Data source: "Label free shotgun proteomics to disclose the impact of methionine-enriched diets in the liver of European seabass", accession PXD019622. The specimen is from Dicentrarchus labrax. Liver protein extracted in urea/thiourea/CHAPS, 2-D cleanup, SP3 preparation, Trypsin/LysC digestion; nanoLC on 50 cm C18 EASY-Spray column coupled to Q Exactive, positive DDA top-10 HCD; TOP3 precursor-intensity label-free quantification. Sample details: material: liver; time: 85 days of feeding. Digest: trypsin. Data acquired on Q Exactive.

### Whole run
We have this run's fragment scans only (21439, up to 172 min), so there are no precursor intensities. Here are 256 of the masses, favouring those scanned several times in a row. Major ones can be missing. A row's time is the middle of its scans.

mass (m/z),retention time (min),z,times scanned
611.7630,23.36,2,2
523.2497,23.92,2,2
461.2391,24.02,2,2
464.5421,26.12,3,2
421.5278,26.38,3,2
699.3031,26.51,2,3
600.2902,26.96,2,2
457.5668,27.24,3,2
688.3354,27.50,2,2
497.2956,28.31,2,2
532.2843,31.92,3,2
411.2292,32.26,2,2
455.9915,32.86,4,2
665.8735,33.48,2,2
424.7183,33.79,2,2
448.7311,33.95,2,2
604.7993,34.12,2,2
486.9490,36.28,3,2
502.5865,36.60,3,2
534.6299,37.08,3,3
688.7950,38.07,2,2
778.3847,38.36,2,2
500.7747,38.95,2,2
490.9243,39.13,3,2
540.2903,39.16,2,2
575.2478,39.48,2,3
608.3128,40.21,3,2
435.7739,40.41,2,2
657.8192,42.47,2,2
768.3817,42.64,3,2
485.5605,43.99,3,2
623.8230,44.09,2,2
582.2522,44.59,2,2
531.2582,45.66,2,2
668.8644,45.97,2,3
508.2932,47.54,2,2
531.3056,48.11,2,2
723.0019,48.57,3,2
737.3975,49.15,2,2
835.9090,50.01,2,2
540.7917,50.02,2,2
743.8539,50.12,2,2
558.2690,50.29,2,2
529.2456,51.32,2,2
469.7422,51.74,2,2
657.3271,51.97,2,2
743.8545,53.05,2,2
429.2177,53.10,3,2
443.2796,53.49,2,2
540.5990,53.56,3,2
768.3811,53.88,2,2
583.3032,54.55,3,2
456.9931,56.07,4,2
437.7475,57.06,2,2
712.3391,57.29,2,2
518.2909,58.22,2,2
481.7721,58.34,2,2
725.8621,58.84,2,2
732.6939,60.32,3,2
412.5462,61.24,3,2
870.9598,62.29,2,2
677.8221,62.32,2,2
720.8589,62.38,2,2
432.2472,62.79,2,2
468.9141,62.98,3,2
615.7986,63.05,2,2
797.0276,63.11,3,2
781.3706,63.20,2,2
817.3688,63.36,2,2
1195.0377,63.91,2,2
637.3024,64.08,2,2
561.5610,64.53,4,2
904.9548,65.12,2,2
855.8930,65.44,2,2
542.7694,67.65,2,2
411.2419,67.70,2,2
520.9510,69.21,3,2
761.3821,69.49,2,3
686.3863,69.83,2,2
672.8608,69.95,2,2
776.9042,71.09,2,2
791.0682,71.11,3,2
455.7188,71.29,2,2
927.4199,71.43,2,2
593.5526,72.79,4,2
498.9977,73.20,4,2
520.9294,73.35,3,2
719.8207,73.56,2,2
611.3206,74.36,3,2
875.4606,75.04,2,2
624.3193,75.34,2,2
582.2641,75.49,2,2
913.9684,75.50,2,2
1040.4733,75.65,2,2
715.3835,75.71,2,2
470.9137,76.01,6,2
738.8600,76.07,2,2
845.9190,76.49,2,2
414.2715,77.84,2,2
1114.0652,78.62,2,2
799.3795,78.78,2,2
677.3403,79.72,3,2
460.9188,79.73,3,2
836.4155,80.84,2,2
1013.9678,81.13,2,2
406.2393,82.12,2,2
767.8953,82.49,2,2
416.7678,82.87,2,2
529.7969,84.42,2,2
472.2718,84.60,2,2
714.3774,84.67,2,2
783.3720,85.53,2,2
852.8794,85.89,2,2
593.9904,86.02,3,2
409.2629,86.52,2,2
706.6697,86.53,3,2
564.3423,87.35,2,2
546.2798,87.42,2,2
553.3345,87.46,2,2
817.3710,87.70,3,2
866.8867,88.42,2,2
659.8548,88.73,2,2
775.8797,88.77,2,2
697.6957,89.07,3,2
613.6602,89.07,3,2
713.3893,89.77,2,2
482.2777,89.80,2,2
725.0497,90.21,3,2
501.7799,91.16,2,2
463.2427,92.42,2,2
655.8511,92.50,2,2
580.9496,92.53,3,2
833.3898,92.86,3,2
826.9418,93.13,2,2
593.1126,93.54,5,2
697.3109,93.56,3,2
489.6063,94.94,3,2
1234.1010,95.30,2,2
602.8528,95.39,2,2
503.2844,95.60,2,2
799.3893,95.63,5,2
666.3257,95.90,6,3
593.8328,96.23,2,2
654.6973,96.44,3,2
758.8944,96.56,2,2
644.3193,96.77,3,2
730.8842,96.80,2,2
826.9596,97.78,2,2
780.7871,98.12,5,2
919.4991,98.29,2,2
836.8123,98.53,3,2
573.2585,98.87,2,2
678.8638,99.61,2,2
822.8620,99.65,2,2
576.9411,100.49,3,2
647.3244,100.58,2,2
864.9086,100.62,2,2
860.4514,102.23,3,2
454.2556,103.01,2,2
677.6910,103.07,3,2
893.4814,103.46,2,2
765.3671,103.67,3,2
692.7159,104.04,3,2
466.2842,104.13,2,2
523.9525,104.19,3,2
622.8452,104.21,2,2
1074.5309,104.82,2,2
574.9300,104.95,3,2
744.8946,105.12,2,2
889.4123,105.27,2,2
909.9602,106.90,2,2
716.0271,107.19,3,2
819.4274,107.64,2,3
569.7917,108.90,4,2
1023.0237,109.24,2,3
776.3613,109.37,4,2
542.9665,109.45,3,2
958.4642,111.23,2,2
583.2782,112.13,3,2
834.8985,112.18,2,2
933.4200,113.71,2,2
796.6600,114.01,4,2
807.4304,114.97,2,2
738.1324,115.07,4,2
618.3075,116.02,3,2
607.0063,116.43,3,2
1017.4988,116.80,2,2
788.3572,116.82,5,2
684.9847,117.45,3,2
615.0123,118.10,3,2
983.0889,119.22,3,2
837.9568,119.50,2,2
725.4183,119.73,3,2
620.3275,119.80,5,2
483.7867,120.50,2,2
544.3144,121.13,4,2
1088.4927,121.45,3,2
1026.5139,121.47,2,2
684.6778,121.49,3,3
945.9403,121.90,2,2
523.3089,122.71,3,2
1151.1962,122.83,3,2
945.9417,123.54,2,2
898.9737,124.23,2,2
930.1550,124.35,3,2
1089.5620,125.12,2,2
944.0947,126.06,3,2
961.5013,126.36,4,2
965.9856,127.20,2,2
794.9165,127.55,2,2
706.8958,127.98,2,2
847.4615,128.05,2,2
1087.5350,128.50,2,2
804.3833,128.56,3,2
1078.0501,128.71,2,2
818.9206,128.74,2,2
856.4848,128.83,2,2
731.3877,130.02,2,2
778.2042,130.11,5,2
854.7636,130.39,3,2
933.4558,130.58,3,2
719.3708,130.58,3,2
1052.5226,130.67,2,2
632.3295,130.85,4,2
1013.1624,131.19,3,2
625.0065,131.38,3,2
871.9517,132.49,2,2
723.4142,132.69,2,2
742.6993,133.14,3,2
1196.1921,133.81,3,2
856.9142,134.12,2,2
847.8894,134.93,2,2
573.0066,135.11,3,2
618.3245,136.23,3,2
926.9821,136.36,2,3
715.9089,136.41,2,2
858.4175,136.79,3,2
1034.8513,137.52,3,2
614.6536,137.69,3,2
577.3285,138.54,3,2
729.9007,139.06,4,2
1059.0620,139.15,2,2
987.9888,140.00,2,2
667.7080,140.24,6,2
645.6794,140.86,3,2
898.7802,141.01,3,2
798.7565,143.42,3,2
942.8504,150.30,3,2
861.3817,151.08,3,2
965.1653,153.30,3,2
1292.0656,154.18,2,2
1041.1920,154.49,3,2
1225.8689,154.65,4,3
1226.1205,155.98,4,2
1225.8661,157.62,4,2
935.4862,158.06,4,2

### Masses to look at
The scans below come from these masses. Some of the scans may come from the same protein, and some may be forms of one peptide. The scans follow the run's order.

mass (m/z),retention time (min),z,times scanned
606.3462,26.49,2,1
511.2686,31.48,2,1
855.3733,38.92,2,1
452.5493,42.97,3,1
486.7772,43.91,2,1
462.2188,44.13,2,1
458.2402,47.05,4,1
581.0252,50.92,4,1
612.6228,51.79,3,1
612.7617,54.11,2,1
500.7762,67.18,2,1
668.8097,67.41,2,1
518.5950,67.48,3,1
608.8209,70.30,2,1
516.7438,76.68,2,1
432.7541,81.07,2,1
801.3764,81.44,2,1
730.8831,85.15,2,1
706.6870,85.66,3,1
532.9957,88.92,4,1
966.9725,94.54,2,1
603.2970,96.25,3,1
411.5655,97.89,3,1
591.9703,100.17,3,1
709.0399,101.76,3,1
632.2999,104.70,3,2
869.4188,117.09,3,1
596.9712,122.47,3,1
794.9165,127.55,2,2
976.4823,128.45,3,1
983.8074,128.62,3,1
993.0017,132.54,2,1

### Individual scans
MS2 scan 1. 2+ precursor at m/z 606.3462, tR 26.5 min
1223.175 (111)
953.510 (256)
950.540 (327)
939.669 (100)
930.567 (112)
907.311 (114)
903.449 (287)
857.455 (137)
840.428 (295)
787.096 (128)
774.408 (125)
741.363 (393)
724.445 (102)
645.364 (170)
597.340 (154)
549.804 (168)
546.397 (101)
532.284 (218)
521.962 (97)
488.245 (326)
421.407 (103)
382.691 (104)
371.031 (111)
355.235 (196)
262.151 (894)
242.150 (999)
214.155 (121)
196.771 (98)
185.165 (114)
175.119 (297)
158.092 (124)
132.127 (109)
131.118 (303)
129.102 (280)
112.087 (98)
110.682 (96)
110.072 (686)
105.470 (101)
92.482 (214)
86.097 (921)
Interpretation: IQLVGGRPESR 0.99
Peak identities: 86.097 is immonium L/I; 112.087 is immonium R-NH3; 158.092 is y1-NH3; 175.119 is y1; 214.155 is a2; 242.150 is b2; 262.151 is y2; 355.235 is b3; 488.245 is y4; 549.804 is y10++; 597.340 is prec-H2O++; 724.445 is b7; 741.363 is y7-NH3; 840.428 is y8-NH3; 857.455 is y8; 950.540 is b9; 953.510 is y9-NH3

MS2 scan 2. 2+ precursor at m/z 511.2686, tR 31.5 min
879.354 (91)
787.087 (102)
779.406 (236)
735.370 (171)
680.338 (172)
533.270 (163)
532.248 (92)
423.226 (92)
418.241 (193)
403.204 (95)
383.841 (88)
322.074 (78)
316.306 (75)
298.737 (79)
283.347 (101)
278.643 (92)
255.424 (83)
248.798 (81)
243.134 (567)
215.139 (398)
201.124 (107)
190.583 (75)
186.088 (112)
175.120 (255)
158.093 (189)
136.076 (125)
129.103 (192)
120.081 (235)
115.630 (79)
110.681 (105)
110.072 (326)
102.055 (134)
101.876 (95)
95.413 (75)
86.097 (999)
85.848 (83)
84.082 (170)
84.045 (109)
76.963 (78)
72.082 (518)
Interpretation: LEVFDKDR 0.99
Peak identities: 72.082 is immonium V; 84.045 is immonium E-H2O; 84.082 is immonium K-NH3; 86.097 is immonium L/I; 102.055 is immonium E; 120.081 is immonium F; 158.093 is y1-NH3; 175.120 is y1; 215.139 is a2; 243.134 is b2; 418.241 is y3; 533.270 is y4; 680.338 is y5; 779.406 is y6

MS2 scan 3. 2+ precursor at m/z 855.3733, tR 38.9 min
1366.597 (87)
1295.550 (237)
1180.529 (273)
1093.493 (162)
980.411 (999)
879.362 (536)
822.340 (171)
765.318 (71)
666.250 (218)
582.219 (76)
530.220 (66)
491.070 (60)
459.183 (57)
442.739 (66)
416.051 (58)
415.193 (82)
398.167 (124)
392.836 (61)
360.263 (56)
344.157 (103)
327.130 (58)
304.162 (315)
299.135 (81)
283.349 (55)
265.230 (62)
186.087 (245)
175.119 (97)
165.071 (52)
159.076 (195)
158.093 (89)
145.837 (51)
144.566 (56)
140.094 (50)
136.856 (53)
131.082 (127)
Interpretation: SAANADSITGGVSC(cam)DER 0.99
Peak identities: 131.082 is a2; 158.093 is y1-NH3; 159.076 is b2; 175.119 is y1; 186.087 is internal-AN; 304.162 is y2; 327.130 is b4-NH3; 344.157 is b4; 398.167 is b5-NH3; 415.193 is b5; 530.220 is b6; 666.250 is y5; 765.318 is y6; 822.340 is y7; 879.362 is y8; 980.411 is y9; 1093.493 is y10; 1180.529 is y11; 1295.550 is y12; 1366.597 is y13

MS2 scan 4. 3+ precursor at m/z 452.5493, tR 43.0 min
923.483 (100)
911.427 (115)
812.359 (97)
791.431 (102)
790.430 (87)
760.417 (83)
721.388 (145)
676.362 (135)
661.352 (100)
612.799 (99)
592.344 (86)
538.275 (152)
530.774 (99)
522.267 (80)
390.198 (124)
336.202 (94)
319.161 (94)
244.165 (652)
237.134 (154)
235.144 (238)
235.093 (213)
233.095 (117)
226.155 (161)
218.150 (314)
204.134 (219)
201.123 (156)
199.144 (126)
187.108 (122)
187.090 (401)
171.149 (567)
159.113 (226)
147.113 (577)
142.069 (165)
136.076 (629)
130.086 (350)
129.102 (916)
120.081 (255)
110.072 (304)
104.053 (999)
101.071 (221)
Interpretation: MMEDKENFLAK 0.99
Peak identities: 104.053 is immonium M; 120.081 is immonium F; 129.102 is y1-H2O; 130.086 is y1-NH3; 147.113 is y1; 201.123 is y2-NH3; 218.150 is y2; 235.093 is a2; 538.275 is y9-H2O++; 592.344 is y5; 612.799 is y10++; 721.388 is y6
Probably co-isolated: VVVHYVGTLADGK, charge 3, m/z 453.25; its peaks: 199.144 is b2; 204.134 is y2; 319.161 is y3; 390.198 is y4; 661.352 is y7; 760.417 is y8; 923.483 is y9

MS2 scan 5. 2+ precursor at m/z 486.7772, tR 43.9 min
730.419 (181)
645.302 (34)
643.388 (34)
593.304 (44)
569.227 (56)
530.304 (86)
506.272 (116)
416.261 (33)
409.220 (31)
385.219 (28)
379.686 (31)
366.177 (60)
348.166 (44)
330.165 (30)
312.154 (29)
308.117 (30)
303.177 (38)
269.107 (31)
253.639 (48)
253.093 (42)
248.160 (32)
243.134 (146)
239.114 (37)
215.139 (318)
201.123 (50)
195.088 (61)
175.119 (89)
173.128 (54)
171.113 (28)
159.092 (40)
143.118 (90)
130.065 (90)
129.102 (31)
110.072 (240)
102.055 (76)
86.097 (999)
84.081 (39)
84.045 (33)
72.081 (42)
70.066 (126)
Interpretation: LESLNIQR 0.99
Peak identities: 84.045 is immonium E-H2O; 86.097 is immonium L/I; 102.055 is immonium E; 173.128 is internal-SL-CO; 175.119 is y1; 201.123 is internal-SL; 215.139 is a2; 243.134 is b2; 303.177 is y2; 312.154 is b3-H2O; 330.165 is b3; 416.261 is y3; 530.304 is y4; 643.388 is y5; 730.419 is y6

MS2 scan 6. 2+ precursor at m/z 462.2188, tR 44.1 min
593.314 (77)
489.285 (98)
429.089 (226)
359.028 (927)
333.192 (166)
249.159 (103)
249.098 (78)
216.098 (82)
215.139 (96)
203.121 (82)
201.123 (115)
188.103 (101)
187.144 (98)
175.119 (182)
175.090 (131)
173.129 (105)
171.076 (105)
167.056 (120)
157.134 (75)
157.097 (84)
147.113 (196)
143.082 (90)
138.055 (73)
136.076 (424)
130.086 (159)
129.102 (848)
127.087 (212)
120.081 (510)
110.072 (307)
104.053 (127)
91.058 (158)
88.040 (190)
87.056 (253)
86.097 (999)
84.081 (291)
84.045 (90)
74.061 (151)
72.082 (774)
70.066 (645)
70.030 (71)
Interpretation: NTDLM(ox)WK 0.98
Peak identities: 74.061 is immonium T; 84.081 is immonium K-NH3; 86.097 is immonium L/I; 87.056 is a1; 88.040 is immonium D; 104.053 is immonium M; 129.102 is y1-H2O; 130.086 is y1-NH3; 147.113 is y1; 188.103 is a2; 216.098 is b2; 333.192 is y2; 593.314 is y4

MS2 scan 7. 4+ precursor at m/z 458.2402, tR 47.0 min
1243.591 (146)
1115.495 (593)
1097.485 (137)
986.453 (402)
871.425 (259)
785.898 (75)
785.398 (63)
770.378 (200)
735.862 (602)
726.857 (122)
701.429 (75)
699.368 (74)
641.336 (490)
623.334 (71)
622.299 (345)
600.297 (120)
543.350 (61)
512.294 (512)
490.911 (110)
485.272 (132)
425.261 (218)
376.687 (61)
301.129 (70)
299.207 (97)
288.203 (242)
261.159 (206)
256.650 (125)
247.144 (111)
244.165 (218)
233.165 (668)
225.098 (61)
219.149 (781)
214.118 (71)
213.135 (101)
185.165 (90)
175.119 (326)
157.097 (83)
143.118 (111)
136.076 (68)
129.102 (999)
Interpretation: IFVGGIKEDTEESHLR 0.99
Peak identities: 129.102 is internal-VG-CO; 157.097 is internal-VG; 175.119 is y1; 213.135 is y3++; 214.118 is internal-VGG; 219.149 is internal-FV-CO; 225.098 is internal-SH; 233.165 is a2; 247.144 is internal-FV; 256.650 is y4++; 261.159 is b2; 288.203 is y2; 299.207 is internal-GIK; 376.687 is y6-H2O++; 425.261 is y3; 490.911 is y13+++; 512.294 is y4; 622.299 is y10++; 641.336 is y5; 726.857 is y13-H2O++; 735.862 is y13++; 770.378 is y6; 785.398 is y14++; 785.898 is y14++ M+1; 871.425 is y7; 986.453 is y8; 1097.485 is y9-H2O; 1115.495 is y9; 1243.591 is y10

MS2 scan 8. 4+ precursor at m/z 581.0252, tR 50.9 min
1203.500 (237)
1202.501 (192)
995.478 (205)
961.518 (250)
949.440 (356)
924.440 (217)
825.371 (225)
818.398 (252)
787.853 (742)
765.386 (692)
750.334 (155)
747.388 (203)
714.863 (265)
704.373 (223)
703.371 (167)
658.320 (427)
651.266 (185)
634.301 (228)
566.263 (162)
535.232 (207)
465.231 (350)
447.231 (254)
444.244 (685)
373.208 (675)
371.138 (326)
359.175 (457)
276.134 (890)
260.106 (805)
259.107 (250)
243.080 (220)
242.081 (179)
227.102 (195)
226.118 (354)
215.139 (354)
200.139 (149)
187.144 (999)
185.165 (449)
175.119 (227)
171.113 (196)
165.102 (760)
Interpretation: FQMQVLPQC(cam)GHAVHEDAPEK 0.90
Peak identities: 259.107 is b2-NH3; 276.134 is b2; 359.175 is internal-MQV; 373.208 is y3; 444.244 is y4; 535.232 is b4; 634.301 is b5; 651.266 is internal-PQC(cam)GHA; 747.388 is b6; 787.853 is y14++; 825.371 is y7; 924.440 is y8; 949.440 is y17-NH3++; 995.478 is y9

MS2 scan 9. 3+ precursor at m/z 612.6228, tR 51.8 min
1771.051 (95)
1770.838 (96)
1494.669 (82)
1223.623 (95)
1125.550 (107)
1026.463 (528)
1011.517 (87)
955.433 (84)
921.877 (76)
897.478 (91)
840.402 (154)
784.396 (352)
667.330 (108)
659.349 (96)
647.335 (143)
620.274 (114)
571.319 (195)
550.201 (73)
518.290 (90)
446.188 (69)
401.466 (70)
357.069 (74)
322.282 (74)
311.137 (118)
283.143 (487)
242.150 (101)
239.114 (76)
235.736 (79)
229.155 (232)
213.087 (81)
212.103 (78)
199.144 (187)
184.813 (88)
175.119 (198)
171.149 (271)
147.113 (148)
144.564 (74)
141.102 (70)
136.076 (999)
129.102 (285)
Interpretation: FYSSEPNNLHEELTR 0.99
Peak identities: 136.076 is immonium Y; 175.119 is y1; 212.103 is internal-PN; 283.143 is a2; 311.137 is b2; 518.290 is y4; 647.335 is y5; 667.330 is y11-H2O++; 784.396 is y6; 897.478 is y7; 1011.517 is y8; 1125.550 is y9

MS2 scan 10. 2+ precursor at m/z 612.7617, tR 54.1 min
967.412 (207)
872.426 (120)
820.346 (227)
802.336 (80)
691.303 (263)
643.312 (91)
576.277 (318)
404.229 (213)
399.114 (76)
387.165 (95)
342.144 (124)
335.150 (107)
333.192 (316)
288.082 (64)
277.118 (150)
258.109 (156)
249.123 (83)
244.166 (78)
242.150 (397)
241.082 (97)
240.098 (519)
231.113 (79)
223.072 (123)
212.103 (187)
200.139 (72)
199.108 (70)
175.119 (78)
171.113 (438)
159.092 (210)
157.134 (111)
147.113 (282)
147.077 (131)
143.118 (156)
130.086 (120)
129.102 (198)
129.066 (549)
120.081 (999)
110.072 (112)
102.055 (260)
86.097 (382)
Interpretation: EQFEDGDAWK 0.99
Peak identities: 102.055 is a1; 120.081 is immonium F; 129.102 is y1-H2O; 130.086 is y1-NH3; 147.113 is y1; 159.092 is immonium W; 240.098 is b2-H2O; 241.082 is b2-NH3; 249.123 is internal-FE-CO; 258.109 is b2; 277.118 is internal-FE; 288.082 is internal-DGD; 333.192 is y2; 387.165 is b3-H2O; 404.229 is y3; 576.277 is y5; 691.303 is y6; 802.336 is y7-H2O; 820.346 is y7; 967.412 is y8

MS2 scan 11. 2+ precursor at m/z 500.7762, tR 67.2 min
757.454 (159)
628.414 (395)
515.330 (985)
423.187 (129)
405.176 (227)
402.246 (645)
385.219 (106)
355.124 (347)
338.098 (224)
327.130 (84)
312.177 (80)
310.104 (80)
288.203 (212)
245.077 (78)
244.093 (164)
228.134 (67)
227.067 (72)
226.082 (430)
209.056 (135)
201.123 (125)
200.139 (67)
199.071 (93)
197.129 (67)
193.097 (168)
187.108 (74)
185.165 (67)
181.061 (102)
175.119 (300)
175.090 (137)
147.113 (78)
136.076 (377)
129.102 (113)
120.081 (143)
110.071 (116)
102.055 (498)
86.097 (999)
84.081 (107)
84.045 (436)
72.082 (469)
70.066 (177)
Interpretation: ENELLNLR 0.99
Peak identities: 84.045 is immonium E-H2O; 86.097 is immonium L/I; 102.055 is a1; 175.119 is y1; 200.139 is internal-LN-CO; 226.082 is b2-H2O; 227.067 is b2-NH3; 228.134 is internal-LN; 244.093 is b2; 288.203 is y2; 355.124 is b3-H2O; 385.219 is y3-NH3; 402.246 is y3; 515.330 is y4; 628.414 is y5; 757.454 is y6

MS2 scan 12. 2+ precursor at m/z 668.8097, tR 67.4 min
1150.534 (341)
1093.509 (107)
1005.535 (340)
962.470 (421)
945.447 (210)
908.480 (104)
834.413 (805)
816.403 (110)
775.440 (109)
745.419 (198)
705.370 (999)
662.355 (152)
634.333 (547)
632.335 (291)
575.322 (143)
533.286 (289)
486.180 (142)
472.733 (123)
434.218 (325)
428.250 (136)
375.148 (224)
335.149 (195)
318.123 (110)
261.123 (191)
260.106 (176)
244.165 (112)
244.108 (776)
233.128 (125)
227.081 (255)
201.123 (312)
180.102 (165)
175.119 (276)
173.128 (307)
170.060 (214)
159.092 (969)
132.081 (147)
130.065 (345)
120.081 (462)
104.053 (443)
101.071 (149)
Interpretation: WGMQEATVVC(cam)R 0.99
Peak identities: 101.071 is immonium Q; 104.053 is immonium M; 159.092 is immonium W; 173.128 is internal-TV-CO; 175.119 is y1; 201.123 is internal-TV; 244.108 is b2; 260.106 is internal-MQ; 318.123 is y2-NH3; 335.149 is y2; 375.148 is b3; 434.218 is y3; 472.733 is y8-H2O++; 486.180 is b4-NH3; 533.286 is y4; 634.333 is y5; 705.370 is y6; 816.403 is y7-H2O; 834.413 is y7; 945.447 is y8-NH3; 962.470 is y8; 1093.509 is y9; 1150.534 is y10

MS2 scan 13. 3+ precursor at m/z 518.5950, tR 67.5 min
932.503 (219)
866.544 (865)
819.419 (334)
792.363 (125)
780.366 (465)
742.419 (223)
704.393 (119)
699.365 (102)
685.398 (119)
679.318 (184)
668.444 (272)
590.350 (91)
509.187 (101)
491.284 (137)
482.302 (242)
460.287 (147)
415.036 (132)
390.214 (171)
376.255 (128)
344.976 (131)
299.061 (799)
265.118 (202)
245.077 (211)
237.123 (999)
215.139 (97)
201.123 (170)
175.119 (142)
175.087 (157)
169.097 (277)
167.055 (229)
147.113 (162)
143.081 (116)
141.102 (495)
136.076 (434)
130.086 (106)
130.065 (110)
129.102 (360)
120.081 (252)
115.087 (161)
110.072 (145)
Interpretation: TYEDILDNVDTKK 0.99
Peak identities: 129.102 is y1-H2O; 130.086 is y1-NH3; 136.076 is immonium Y; 147.113 is y1; 237.123 is a2; 265.118 is b2; 376.255 is y3; 491.284 is y4; 509.187 is b4; 590.350 is y5; 704.393 is y6; 819.419 is y7; 932.503 is y8

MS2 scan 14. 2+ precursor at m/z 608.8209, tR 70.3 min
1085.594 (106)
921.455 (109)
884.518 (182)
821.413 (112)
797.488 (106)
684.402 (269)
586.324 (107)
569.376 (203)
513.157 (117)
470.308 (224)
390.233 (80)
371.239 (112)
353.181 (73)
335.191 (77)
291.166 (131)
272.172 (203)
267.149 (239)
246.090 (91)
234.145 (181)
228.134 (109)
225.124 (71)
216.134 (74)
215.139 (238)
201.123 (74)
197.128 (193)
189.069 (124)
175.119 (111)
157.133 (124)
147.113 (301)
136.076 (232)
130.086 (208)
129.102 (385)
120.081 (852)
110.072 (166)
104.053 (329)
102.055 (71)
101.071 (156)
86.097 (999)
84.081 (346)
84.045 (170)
Interpretation: MGGSSLDVVVPR 0.99
Peak identities: 86.097 is immonium L/I; 104.053 is immonium M; 175.119 is y1; 189.069 is b2; 246.090 is b3; 272.172 is y2; 371.239 is y3; 470.308 is y4; 569.376 is y5; 684.402 is y6; 797.488 is y7; 884.518 is y8; 1085.594 is y11

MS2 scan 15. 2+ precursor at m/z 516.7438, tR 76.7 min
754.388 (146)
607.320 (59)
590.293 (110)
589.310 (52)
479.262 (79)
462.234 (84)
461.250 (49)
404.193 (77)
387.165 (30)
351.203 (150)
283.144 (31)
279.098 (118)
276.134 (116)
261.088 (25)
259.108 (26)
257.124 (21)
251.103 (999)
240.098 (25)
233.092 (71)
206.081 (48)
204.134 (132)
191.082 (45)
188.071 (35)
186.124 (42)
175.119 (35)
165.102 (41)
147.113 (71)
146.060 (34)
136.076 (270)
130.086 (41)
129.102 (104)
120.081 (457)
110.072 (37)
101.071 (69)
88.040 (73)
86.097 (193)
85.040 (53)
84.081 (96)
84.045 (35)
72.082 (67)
Interpretation: DYFQQFGK 0.99
Peak identities: 84.045 is immonium Q-NH3; 84.081 is immonium K-NH3; 88.040 is a1; 101.071 is immonium Q; 120.081 is immonium F; 129.102 is y1-H2O; 130.086 is y1-NH3; 136.076 is immonium Y; 147.113 is y1; 186.124 is y2-H2O; 204.134 is y2; 251.103 is a2; 257.124 is internal-QQ; 261.088 is b2-H2O; 276.134 is internal-FQ; 279.098 is b2; 351.203 is y3; 404.193 is internal-FQQ; 461.250 is y4-H2O; 462.234 is y4-NH3; 479.262 is y4; 590.293 is y5-NH3; 607.320 is y5; 754.388 is y6

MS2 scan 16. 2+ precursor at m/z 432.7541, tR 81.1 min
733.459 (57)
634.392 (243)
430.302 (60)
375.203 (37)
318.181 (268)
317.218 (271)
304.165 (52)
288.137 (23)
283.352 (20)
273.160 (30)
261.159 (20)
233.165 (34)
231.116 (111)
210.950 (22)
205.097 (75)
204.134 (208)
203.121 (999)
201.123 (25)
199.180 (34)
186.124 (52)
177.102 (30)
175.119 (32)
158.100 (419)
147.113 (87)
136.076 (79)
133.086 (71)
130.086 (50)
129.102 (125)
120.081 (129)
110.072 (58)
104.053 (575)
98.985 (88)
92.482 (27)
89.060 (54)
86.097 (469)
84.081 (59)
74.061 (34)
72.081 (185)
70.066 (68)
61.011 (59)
Interpretation: MVGFIIGK 0.99
Peak identities: 72.081 is immonium V; 84.081 is immonium K-NH3; 86.097 is immonium L/I; 104.053 is immonium M; 120.081 is immonium F; 129.102 is y1-H2O; 130.086 is y1-NH3; 147.113 is y1; 177.102 is internal-GF-CO; 186.124 is y2-H2O; 203.121 is a2; 204.134 is y2; 205.097 is internal-GF; 231.116 is b2; 233.165 is internal-FI-CO; 261.159 is internal-FI; 288.137 is b3; 304.165 is internal-VGF; 317.218 is y3; 318.181 is internal-GFI; 430.302 is y4; 634.392 is y6; 733.459 is y7

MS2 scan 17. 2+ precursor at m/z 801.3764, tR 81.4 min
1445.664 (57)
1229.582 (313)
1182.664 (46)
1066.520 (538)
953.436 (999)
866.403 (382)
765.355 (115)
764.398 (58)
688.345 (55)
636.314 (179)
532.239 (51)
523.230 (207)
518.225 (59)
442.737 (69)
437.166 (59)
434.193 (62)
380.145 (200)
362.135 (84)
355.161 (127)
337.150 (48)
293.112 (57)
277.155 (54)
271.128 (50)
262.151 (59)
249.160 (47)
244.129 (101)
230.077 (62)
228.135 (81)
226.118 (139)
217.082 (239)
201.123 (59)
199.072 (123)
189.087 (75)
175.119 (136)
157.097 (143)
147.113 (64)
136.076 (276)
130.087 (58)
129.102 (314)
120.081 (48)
Interpretation: GVSEYLSTEIC(cam)TSR 0.99
Peak identities: 129.102 is a2; 136.076 is immonium Y; 157.097 is b2; 175.119 is y1; 189.087 is internal-ST; 199.072 is internal-SE-H2O; 201.123 is internal-LS; 217.082 is internal-SE; 226.118 is b3-H2O; 244.129 is b3; 249.160 is internal-YL-CO; 262.151 is y2; 277.155 is internal-YL; 293.112 is internal-EY; 355.161 is b4-H2O; 362.135 is internal-SEY-H2O; 380.145 is internal-SEY; 518.225 is b5-H2O; 523.230 is y4; 636.314 is y5; 765.355 is y6; 866.403 is y7; 953.436 is y8; 1066.520 is y9; 1229.582 is y10; 1445.664 is y12

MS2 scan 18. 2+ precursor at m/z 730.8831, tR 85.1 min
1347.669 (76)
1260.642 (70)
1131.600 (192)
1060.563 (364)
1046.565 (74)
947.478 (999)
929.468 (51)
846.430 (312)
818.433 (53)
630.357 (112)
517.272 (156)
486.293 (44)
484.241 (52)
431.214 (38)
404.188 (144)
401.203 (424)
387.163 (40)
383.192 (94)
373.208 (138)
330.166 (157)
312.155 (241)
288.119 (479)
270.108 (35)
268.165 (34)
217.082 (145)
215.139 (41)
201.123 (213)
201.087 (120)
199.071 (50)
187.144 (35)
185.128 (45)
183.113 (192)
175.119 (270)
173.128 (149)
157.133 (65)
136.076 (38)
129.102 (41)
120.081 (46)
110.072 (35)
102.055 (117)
Interpretation: ISEAITDTLINDR 0.99
Peak identities: 102.055 is immonium E; 157.133 is internal-AI-CO; 173.128 is a2; 175.119 is y1; 183.113 is b2-H2O; 185.128 is internal-AI; 187.144 is internal-IT-CO; 199.071 is internal-SE-H2O; 201.087 is internal-EA; 201.123 is b2; 215.139 is internal-IT; 217.082 is internal-SE; 270.108 is internal-SEA-H2O; 288.119 is internal-SEA; 312.155 is b3-H2O; 330.166 is b3; 373.208 is a4; 383.192 is b4-H2O; 387.163 is y3-NH3; 401.203 is b4; 404.188 is y3; 431.214 is internal-ITDT; 517.272 is y4; 630.357 is y5; 846.430 is y7; 929.468 is y8-H2O; 947.478 is y8; 1060.563 is y9; 1131.600 is y10; 1260.642 is y11; 1347.669 is y12

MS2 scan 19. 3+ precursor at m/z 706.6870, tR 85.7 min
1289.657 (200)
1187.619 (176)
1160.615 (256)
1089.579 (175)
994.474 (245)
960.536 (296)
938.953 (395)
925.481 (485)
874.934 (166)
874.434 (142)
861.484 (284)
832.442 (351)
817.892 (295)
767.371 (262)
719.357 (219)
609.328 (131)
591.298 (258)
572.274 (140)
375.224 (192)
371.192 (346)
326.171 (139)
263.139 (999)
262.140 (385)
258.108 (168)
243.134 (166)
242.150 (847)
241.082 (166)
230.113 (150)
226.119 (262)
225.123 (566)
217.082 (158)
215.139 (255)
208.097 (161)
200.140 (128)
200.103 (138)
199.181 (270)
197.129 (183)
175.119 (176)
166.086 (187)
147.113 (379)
Interpretation: none found

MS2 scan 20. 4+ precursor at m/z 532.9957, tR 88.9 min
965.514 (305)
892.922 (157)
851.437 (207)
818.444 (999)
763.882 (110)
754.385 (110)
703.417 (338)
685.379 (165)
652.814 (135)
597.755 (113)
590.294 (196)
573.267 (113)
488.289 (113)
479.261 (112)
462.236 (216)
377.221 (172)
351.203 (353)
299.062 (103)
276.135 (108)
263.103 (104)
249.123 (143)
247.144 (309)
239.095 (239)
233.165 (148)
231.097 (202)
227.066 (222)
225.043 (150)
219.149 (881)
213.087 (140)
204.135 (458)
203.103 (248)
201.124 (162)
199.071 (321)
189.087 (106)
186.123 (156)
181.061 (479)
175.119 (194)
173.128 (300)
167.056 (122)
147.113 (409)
Compared with scan 15, the neutral mass is about 1096.48 Da heavier. The peaks in common include that scan's y1, y2, y3, y4 and y6.
Interpretation: EDTEESHLRDYFQQFGK 0.90
Peak identities: 147.113 is y1; 186.123 is y2-H2O; 204.135 is y2; 227.066 is b2-H2O; 351.203 is y3; 462.236 is y4-NH3; 479.261 is y4; 590.294 is y5-NH3; 597.755 is b10-H2O++; 754.385 is y6

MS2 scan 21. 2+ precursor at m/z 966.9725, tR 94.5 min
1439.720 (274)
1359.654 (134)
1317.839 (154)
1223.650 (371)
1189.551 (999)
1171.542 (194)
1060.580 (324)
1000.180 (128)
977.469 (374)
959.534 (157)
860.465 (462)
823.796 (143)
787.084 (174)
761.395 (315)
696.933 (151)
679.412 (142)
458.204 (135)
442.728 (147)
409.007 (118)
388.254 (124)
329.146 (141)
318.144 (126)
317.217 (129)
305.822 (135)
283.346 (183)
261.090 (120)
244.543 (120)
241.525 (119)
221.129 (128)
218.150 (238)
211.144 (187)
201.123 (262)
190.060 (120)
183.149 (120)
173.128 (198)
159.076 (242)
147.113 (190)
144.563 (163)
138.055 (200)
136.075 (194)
Interpretation: GTSTFSEYTVVNQMAVAK 0.99
Peak identities: 136.075 is immonium Y; 147.113 is y1; 159.076 is b2; 201.123 is y2-NH3; 218.150 is y2; 317.217 is y3; 329.146 is b4-H2O; 388.254 is y4; 761.395 is y7; 860.465 is y8; 959.534 is y9; 1060.580 is y10; 1223.650 is y11; 1439.720 is y13

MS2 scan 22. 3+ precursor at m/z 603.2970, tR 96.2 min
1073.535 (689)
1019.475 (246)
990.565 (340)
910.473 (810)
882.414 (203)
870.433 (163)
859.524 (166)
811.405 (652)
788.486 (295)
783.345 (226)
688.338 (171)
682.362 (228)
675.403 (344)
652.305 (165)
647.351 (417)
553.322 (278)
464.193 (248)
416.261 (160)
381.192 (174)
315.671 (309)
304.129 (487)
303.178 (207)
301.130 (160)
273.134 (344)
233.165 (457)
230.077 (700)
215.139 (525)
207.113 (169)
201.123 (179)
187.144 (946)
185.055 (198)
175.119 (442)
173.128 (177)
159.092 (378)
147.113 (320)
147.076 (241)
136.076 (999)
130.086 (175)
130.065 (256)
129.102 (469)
Interpretation: SSFINWYVEEHIQR 0.99
Peak identities: 136.076 is immonium Y; 147.076 is a2; 159.092 is immonium W; 175.119 is y1; 303.178 is y2; 304.129 is b3-H2O; 416.261 is y3; 464.193 is internal-NWY; 553.322 is y4; 682.362 is y5; 811.405 is y6; 910.473 is y7; 1073.535 is y8
Probably co-isolated: TLMALGSLAVTK, charge 2, m/z 602.85; its peaks: 147.113 is y1; 215.139 is b2; 675.403 is y7; 788.486 is y8; 859.524 is y9; 990.565 is y10

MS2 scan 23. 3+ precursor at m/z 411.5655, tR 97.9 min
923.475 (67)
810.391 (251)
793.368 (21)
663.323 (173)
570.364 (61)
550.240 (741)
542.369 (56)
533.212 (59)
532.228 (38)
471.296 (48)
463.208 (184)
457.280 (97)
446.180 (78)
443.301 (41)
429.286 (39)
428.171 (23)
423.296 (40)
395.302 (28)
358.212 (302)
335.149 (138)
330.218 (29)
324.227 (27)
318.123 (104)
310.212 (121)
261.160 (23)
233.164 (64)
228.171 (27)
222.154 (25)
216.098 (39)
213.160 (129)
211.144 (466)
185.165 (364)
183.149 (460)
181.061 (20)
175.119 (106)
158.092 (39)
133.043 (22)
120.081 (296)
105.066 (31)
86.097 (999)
Interpretation: VLPLFISQC(cam)R 0.99
Peak identities: 86.097 is immonium L/I; 120.081 is immonium F; 133.043 is immonium C(cam); 158.092 is y1-NH3; 175.119 is y1; 183.149 is internal-LP-CO; 185.165 is a2; 211.144 is internal-LP; 213.160 is b2; 216.098 is internal-SQ; 233.164 is internal-LF-CO; 261.160 is internal-LF; 310.212 is b3; 318.123 is y2-NH3; 324.227 is internal-LPL; 335.149 is y2; 358.212 is internal-PLF; 395.302 is a4; 423.296 is b4; 446.180 is y3-NH3; 463.208 is y3; 471.296 is internal-LPLF; 532.228 is y4-H2O; 533.212 is y4-NH3; 542.369 is a5; 550.240 is y4; 570.364 is b5; 663.323 is y5; 793.368 is y6-NH3; 810.391 is y6; 923.475 is y7

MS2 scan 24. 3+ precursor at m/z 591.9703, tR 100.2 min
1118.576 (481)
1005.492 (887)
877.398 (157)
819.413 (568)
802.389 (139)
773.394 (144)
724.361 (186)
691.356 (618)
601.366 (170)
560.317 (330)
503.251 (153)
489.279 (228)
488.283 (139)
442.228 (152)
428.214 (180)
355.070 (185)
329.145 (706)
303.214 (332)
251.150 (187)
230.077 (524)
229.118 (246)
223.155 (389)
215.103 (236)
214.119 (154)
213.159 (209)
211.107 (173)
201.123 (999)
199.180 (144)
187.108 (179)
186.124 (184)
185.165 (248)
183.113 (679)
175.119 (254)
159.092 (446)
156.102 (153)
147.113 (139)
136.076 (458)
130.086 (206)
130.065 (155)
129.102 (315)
Interpretation: EVVDNVLWQMAADRK 0.99
Peak identities: 129.102 is y1-H2O; 130.086 is y1-NH3; 147.113 is y1; 159.092 is immonium W; 185.165 is internal-VL-CO; 186.124 is internal-NV-CO; 187.108 is internal-VD-CO; 201.123 is a2; 211.107 is b2-H2O; 213.159 is internal-VL; 214.119 is internal-NV; 215.103 is internal-VD; 229.118 is b2; 230.077 is internal-DN; 303.214 is y2; 329.145 is internal-VDN; 428.214 is internal-VVDN; 442.228 is internal-DNVL; 489.279 is y4; 503.251 is y8++; 560.317 is y5; 691.356 is y6; 773.394 is y13++; 802.389 is y7-NH3; 819.413 is y7; 1005.492 is y8; 1118.576 is y9

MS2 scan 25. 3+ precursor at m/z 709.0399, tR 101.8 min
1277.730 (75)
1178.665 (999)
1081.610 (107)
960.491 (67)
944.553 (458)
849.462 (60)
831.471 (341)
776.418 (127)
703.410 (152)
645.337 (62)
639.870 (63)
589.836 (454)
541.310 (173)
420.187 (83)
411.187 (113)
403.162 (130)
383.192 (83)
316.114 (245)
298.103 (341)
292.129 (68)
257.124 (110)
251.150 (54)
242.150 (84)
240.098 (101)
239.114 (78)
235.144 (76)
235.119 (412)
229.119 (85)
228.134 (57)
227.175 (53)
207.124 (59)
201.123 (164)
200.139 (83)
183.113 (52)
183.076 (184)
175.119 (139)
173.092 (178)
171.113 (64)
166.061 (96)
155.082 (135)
Interpretation: EADLQQYVPHLQSNTILR 0.90
Peak identities: 173.092 is a2; 175.119 is y1; 183.076 is b2-H2O; 201.123 is internal-DL-CO; 207.124 is internal-PH-CO; 227.175 is internal-IL; 229.119 is internal-DL; 235.119 is internal-PH; 242.150 is internal-LQ; 251.150 is internal-HL; 257.124 is internal-QQ; 292.129 is internal-QY; 298.103 is b3-H2O; 316.114 is b3; 411.187 is b4-H2O; 420.187 is internal-QQY; 541.310 is y9++; 589.836 is y10++; 703.410 is y6; 776.418 is y13-NH3++; 831.471 is y7; 944.553 is y8; 1081.610 is y9; 1178.665 is y10; 1277.730 is y11

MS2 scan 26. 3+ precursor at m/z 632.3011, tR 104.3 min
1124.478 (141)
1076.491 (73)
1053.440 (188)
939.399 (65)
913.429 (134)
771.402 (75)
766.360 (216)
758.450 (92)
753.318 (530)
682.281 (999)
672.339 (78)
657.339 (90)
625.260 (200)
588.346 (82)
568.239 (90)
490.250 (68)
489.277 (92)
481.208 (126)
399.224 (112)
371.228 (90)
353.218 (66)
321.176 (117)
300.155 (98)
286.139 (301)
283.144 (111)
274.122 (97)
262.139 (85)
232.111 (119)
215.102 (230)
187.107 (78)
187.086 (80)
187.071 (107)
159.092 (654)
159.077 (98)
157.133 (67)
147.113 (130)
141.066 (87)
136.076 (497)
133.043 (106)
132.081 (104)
Interpretation: VDAILC(cam)VAGGWAGGSC(cam)SSK 0.90
Peak identities: 133.043 is immonium C(cam); 147.113 is y1; 159.077 is internal-DA-CO; 159.092 is immonium W; 187.071 is internal-DA; 187.107 is a2; 215.102 is b2; 274.122 is internal-LC(cam); 286.139 is b3; 300.155 is internal-DAI; 321.176 is y3; 371.228 is a4; 399.224 is b4; 481.208 is y4; 568.239 is y5; 625.260 is y6; 672.339 is b6; 682.281 is y7; 753.318 is y8; 771.402 is b7; 939.399 is y9; 1053.440 is y11; 1124.478 is y12

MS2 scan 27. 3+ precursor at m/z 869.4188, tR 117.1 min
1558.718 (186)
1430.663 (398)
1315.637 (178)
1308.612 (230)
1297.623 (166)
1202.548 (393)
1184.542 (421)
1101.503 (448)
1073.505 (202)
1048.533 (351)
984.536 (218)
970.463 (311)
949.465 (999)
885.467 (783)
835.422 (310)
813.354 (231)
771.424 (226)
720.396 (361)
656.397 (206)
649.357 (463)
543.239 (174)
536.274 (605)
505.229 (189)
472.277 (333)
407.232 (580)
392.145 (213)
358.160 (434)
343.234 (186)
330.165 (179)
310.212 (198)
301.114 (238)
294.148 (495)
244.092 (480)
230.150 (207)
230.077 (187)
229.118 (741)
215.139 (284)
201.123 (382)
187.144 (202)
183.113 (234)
Interpretation: LDEFITHNMTLDQVNDAIELM(ox)K 0.99
Peak identities: 187.144 is internal-IT-CO; 201.123 is a2; 215.139 is internal-IT; 229.118 is b2; 230.077 is internal-ND; 230.150 is y2-CH4SO; 244.092 is internal-DQ; 294.148 is y2; 301.114 is internal-NDA; 330.165 is a3; 343.234 is y3-CH4SO; 358.160 is b3; 392.145 is internal-DEF; 407.232 is y3; 472.277 is y4-CH4SO; 505.229 is b4; 536.274 is y4; 649.357 is y5; 656.397 is y6-CH4SO; 720.396 is y6; 771.424 is y7-CH4SO; 835.422 is y7; 885.467 is y8-CH4SO; 949.465 is y8; 970.463 is b8; 984.536 is y9-CH4SO; 1048.533 is y9; 1073.505 is a9; 1101.503 is b9; 1184.542 is b10-H2O; 1202.548 is b10; 1297.623 is b11-H2O; 1315.637 is b11; 1430.663 is b12; 1558.718 is b13

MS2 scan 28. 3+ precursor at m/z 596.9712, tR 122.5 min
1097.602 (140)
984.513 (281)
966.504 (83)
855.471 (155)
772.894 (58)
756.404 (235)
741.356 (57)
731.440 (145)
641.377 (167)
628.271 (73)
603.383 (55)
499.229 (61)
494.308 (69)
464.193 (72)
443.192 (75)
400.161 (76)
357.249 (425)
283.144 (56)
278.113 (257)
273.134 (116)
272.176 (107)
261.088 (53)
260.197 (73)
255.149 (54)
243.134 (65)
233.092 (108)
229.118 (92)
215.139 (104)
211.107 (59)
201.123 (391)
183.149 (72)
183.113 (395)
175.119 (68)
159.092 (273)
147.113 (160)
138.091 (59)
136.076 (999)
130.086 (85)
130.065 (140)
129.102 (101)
Interpretation: EVYNWLEVDFHPLK 0.99
Peak identities: 129.102 is y1-H2O; 130.086 is y1-NH3; 136.076 is immonium Y; 147.113 is y1; 159.092 is immonium W; 201.123 is a2; 211.107 is b2-H2O; 215.139 is internal-LE-CO; 229.118 is b2; 243.134 is internal-LE; 260.197 is y2; 278.113 is internal-YN; 357.249 is y3; 400.161 is internal-DFH; 464.193 is internal-YNW; 494.308 is y4; 499.229 is internal-VDFH; 641.377 is y5; 756.404 is y6; 855.471 is y7; 966.504 is y8-H2O; 984.513 is y8; 1097.602 is y9

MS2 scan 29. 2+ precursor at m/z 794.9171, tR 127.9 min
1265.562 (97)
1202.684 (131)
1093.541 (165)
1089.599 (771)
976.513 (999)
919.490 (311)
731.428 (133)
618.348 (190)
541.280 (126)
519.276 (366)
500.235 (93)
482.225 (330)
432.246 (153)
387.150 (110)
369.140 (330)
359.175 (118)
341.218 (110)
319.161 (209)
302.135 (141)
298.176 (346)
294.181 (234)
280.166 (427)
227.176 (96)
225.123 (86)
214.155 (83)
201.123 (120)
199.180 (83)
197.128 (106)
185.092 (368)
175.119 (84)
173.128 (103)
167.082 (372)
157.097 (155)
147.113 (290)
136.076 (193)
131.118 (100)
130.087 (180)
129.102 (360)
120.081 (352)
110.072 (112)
Interpretation: unknown

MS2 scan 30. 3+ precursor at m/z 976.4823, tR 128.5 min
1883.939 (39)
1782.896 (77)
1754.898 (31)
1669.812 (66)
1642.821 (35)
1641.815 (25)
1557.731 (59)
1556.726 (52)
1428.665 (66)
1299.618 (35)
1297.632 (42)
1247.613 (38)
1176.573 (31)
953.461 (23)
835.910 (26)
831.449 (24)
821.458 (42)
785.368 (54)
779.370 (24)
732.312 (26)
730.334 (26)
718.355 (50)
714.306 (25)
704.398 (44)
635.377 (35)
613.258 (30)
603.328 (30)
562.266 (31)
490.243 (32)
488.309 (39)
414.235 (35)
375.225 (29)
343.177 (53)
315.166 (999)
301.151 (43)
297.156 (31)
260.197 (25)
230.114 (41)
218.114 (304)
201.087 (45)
Interpretation: WAAGENRPASGSLMQLLTSGGETQAVPAQ 0.90
Peak identities: 201.087 is y2-NH3; 218.114 is y2; 230.114 is internal-TQ; 297.156 is y3-H2O; 301.151 is internal-TQA; 315.166 is y3; 414.235 is y4; 785.368 is b7; 953.461 is b9; 1297.632 is b13; 1428.665 is b14; 1556.726 is b15; 1557.731 is b15 M+1; 1641.815 is a16; 1642.821 is a16 M+1; 1669.812 is b16; 1754.898 is a17; 1782.896 is b17; 1883.939 is b18

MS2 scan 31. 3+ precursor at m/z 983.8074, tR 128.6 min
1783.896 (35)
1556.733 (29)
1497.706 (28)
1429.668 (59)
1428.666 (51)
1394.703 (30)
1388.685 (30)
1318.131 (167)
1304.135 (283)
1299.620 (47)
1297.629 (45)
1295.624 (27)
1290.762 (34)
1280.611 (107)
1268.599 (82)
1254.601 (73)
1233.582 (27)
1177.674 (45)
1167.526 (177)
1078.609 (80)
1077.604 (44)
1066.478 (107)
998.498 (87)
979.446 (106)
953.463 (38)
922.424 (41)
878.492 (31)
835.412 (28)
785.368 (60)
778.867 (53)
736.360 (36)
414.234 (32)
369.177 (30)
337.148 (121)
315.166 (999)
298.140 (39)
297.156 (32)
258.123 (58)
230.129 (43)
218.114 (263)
Compared with scan 30, the neutral mass is about 21.98 Da heavier. Shared peaks include scan 30's b7, b9, b13, b14, b15, y2, y3 and y4.
Interpretation: WAAGENRPASGSLMQLLTSGGETQAVPAQ with a sodium ion in place of a proton (+21.982 Da); the site is not settled 0.90
Peak identities: 218.114 is y2; 230.129 is a2; 258.123 is b2; 297.156 is y3-H2O; 298.140 is y3-NH3; 315.166 is y3; 414.234 is y4; 778.867 is b15++; 785.368 is b7; 835.412 is b16++; 922.424 is y9; 953.463 is b9; 979.446 is y10; 1066.478 is y11; 1167.526 is y12; 1268.599 is b25++; 1280.611 is y13; 1297.629 is b13; 1318.131 is b26++; 1428.666 is b14; 1429.668 is b14 M+1; 1556.733 is b15

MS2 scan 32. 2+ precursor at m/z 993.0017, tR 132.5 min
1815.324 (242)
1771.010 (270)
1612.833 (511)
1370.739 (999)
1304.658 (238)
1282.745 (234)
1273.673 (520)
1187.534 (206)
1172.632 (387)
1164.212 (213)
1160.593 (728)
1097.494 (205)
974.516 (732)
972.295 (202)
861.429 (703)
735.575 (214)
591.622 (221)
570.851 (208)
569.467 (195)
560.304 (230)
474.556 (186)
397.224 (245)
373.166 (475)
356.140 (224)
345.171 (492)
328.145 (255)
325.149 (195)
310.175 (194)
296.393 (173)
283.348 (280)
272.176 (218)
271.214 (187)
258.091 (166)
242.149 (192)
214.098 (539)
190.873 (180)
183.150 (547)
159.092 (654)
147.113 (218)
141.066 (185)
Interpretation: WWGGQPIWITAEEQGVK 0.99
Peak identities: 147.113 is y1; 159.092 is immonium W; 345.171 is a2; 373.166 is b2; 397.224 is internal-PIW; 560.304 is y5; 861.429 is y8; 974.516 is y9; 1160.593 is y10; 1273.673 is y11; 1370.739 is y12; 1612.833 is y15

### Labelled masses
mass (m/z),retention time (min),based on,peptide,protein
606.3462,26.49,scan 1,IQLVGGRPESR,Soluble scavenger receptor cysteine-rich domain-containing protein SSC5D (A0A8C4EB76)
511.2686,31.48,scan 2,LEVFDKDR,Soluble scavenger receptor cysteine-rich domain-containing protein SSC5D (A0A8C4EB76)
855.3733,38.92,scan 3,SAANADSITGGVSC(cam)DER,Si:ch211-11k18.4 (A0A8C4ILF0)
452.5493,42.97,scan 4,MMEDKENFLAK,EIF3A
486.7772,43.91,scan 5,LESLNIQR,EIF3A
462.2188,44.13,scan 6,NTDLM(ox)WK,Dihydropteridine reductase (A0A8C4FEM5)
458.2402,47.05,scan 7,IFVGGIKEDTEESHLR,hnrnpa1b
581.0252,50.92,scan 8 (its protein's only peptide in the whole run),FQMQVLPQC(cam)GHAVHEDAPEK,ppme1 (rests on one peptide)
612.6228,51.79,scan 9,FYSSEPNNLHEELTR,Erythrocyte membrane protein band 4.1 like 5 (A0A8C4FCU0)
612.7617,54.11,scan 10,EQFEDGDAWK,Calreticulin (A0A8P4GRU2)
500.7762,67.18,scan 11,ENELLNLR,Transketolase (A0A8C4HAT5)
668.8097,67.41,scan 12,WGMQEATVVC(cam)R,Soluble scavenger receptor cysteine-rich domain-containing protein SSC5D (A0A8C4EB76)
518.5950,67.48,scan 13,TYEDILDNVDTKK,Sulfurtransferase (A0A8P4KQJ4)
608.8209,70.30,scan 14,MGGSSLDVVVPR,fubp3
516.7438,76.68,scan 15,DYFQQFGK,hnrnpa1b
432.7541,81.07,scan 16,MVGFIIGK,fubp3
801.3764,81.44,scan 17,GVSEYLSTEIC(cam)TSR,Si:ch211-11k18.4 (A0A8C4ILF0)
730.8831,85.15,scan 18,ISEAITDTLINDR,Si:ch211-11k18.4 (A0A8C4ILF0)
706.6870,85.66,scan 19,no label,-
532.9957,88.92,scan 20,EDTEESHLRDYFQQFGK,hnrnpa1b
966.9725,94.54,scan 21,GTSTFSEYTVVNQMAVAK,Enoyl reductase (ER) domain-containing protein (A0A8P4G658)
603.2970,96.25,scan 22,SSFINWYVEEHIQR,Si:ch211-11k18.4 (A0A8C4ILF0)
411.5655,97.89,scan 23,VLPLFISQC(cam)R,Enoyl reductase (ER) domain-containing protein (A0A8P4G658)
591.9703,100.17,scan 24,EVVDNVLWQMAADRK,ENOPH1
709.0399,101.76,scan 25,EADLQQYVPHLQSNTILR,EIF3A
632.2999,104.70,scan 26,VDAILC(cam)VAGGWAGGSC(cam)SSK,Dihydropteridine reductase (A0A8C4FEM5)
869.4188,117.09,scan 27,LDEFITHNMTLDQVNDAIELM(ox)K,Enoyl reductase (ER) domain-containing protein (A0A8P4G658)
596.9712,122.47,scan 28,EVYNWLEVDFHPLK,EIF3A
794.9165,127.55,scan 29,no label,-
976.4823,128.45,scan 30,WAAGENRPASGSLMQLLTSGGETQAVPAQ,Dihydropteridine reductase (A0A8C4FEM5)
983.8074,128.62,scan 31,"WAAGENRPASGSLMQLLTSGGETQAVPAQ plus a sodium ion in place of a proton (+21.982 Da), site not determined",Dihydropteridine reductase (A0A8C4FEM5)
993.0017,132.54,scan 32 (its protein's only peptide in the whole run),WWGGQPIWITAEEQGVK,SMB domain-containing protein (A0A8C4NZ37) (rests on one peptide)

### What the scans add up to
- Scans 1, 2 and 12: 3 peptides of Soluble scavenger receptor cysteine-rich domain-containing protein SSC5D (LOC127367859, A0A8C4EB76). These scans cover residues 32-42, 266-276 and 353-360 of its 1270 residues.
- Scans 3, 17, 18 and 22: 4 peptides of Si:ch211-11k18.4 (A0A8C4ILF0). These scans cover residues 9-25, 72-85, 127-140 and 293-305 of its 447 residues.
- Scans 4, 5, 25 and 28: 4 peptides of Eukaryotic translation initiation factor 3 subunit A (EIF3A, A0A8C4EDK6). These scans cover residues 389-402, 421-438, 582-589 and 753-763 of its 1242 residues.
- Scans 6, 26, 30 and 31: 3 peptides of Dihydropteridine reductase (A0A8C4FEM5). These scans cover residues 74-92, 97-103 and 209-237 of its 237 residues.
- Scans 7, 15 and 20: 3 peptides of RRM domain-containing protein (hnrnpa1b, A0A8C4GFK1). These scans cover residues 106-129 of its 345 residues.
- Scans 14 and 16: 2 peptides of K Homology domain-containing protein (fubp3, A0A8C4DPE3). These scans cover residues 94-101 and 257-268 of its 560 residues.
- Scans 21, 23 and 27: 3 peptides of Enoyl reductase (ER) domain-containing protein (A0A8P4G658). These scans cover residues 124-133, 176-193 and 375-396 of its 410 residues.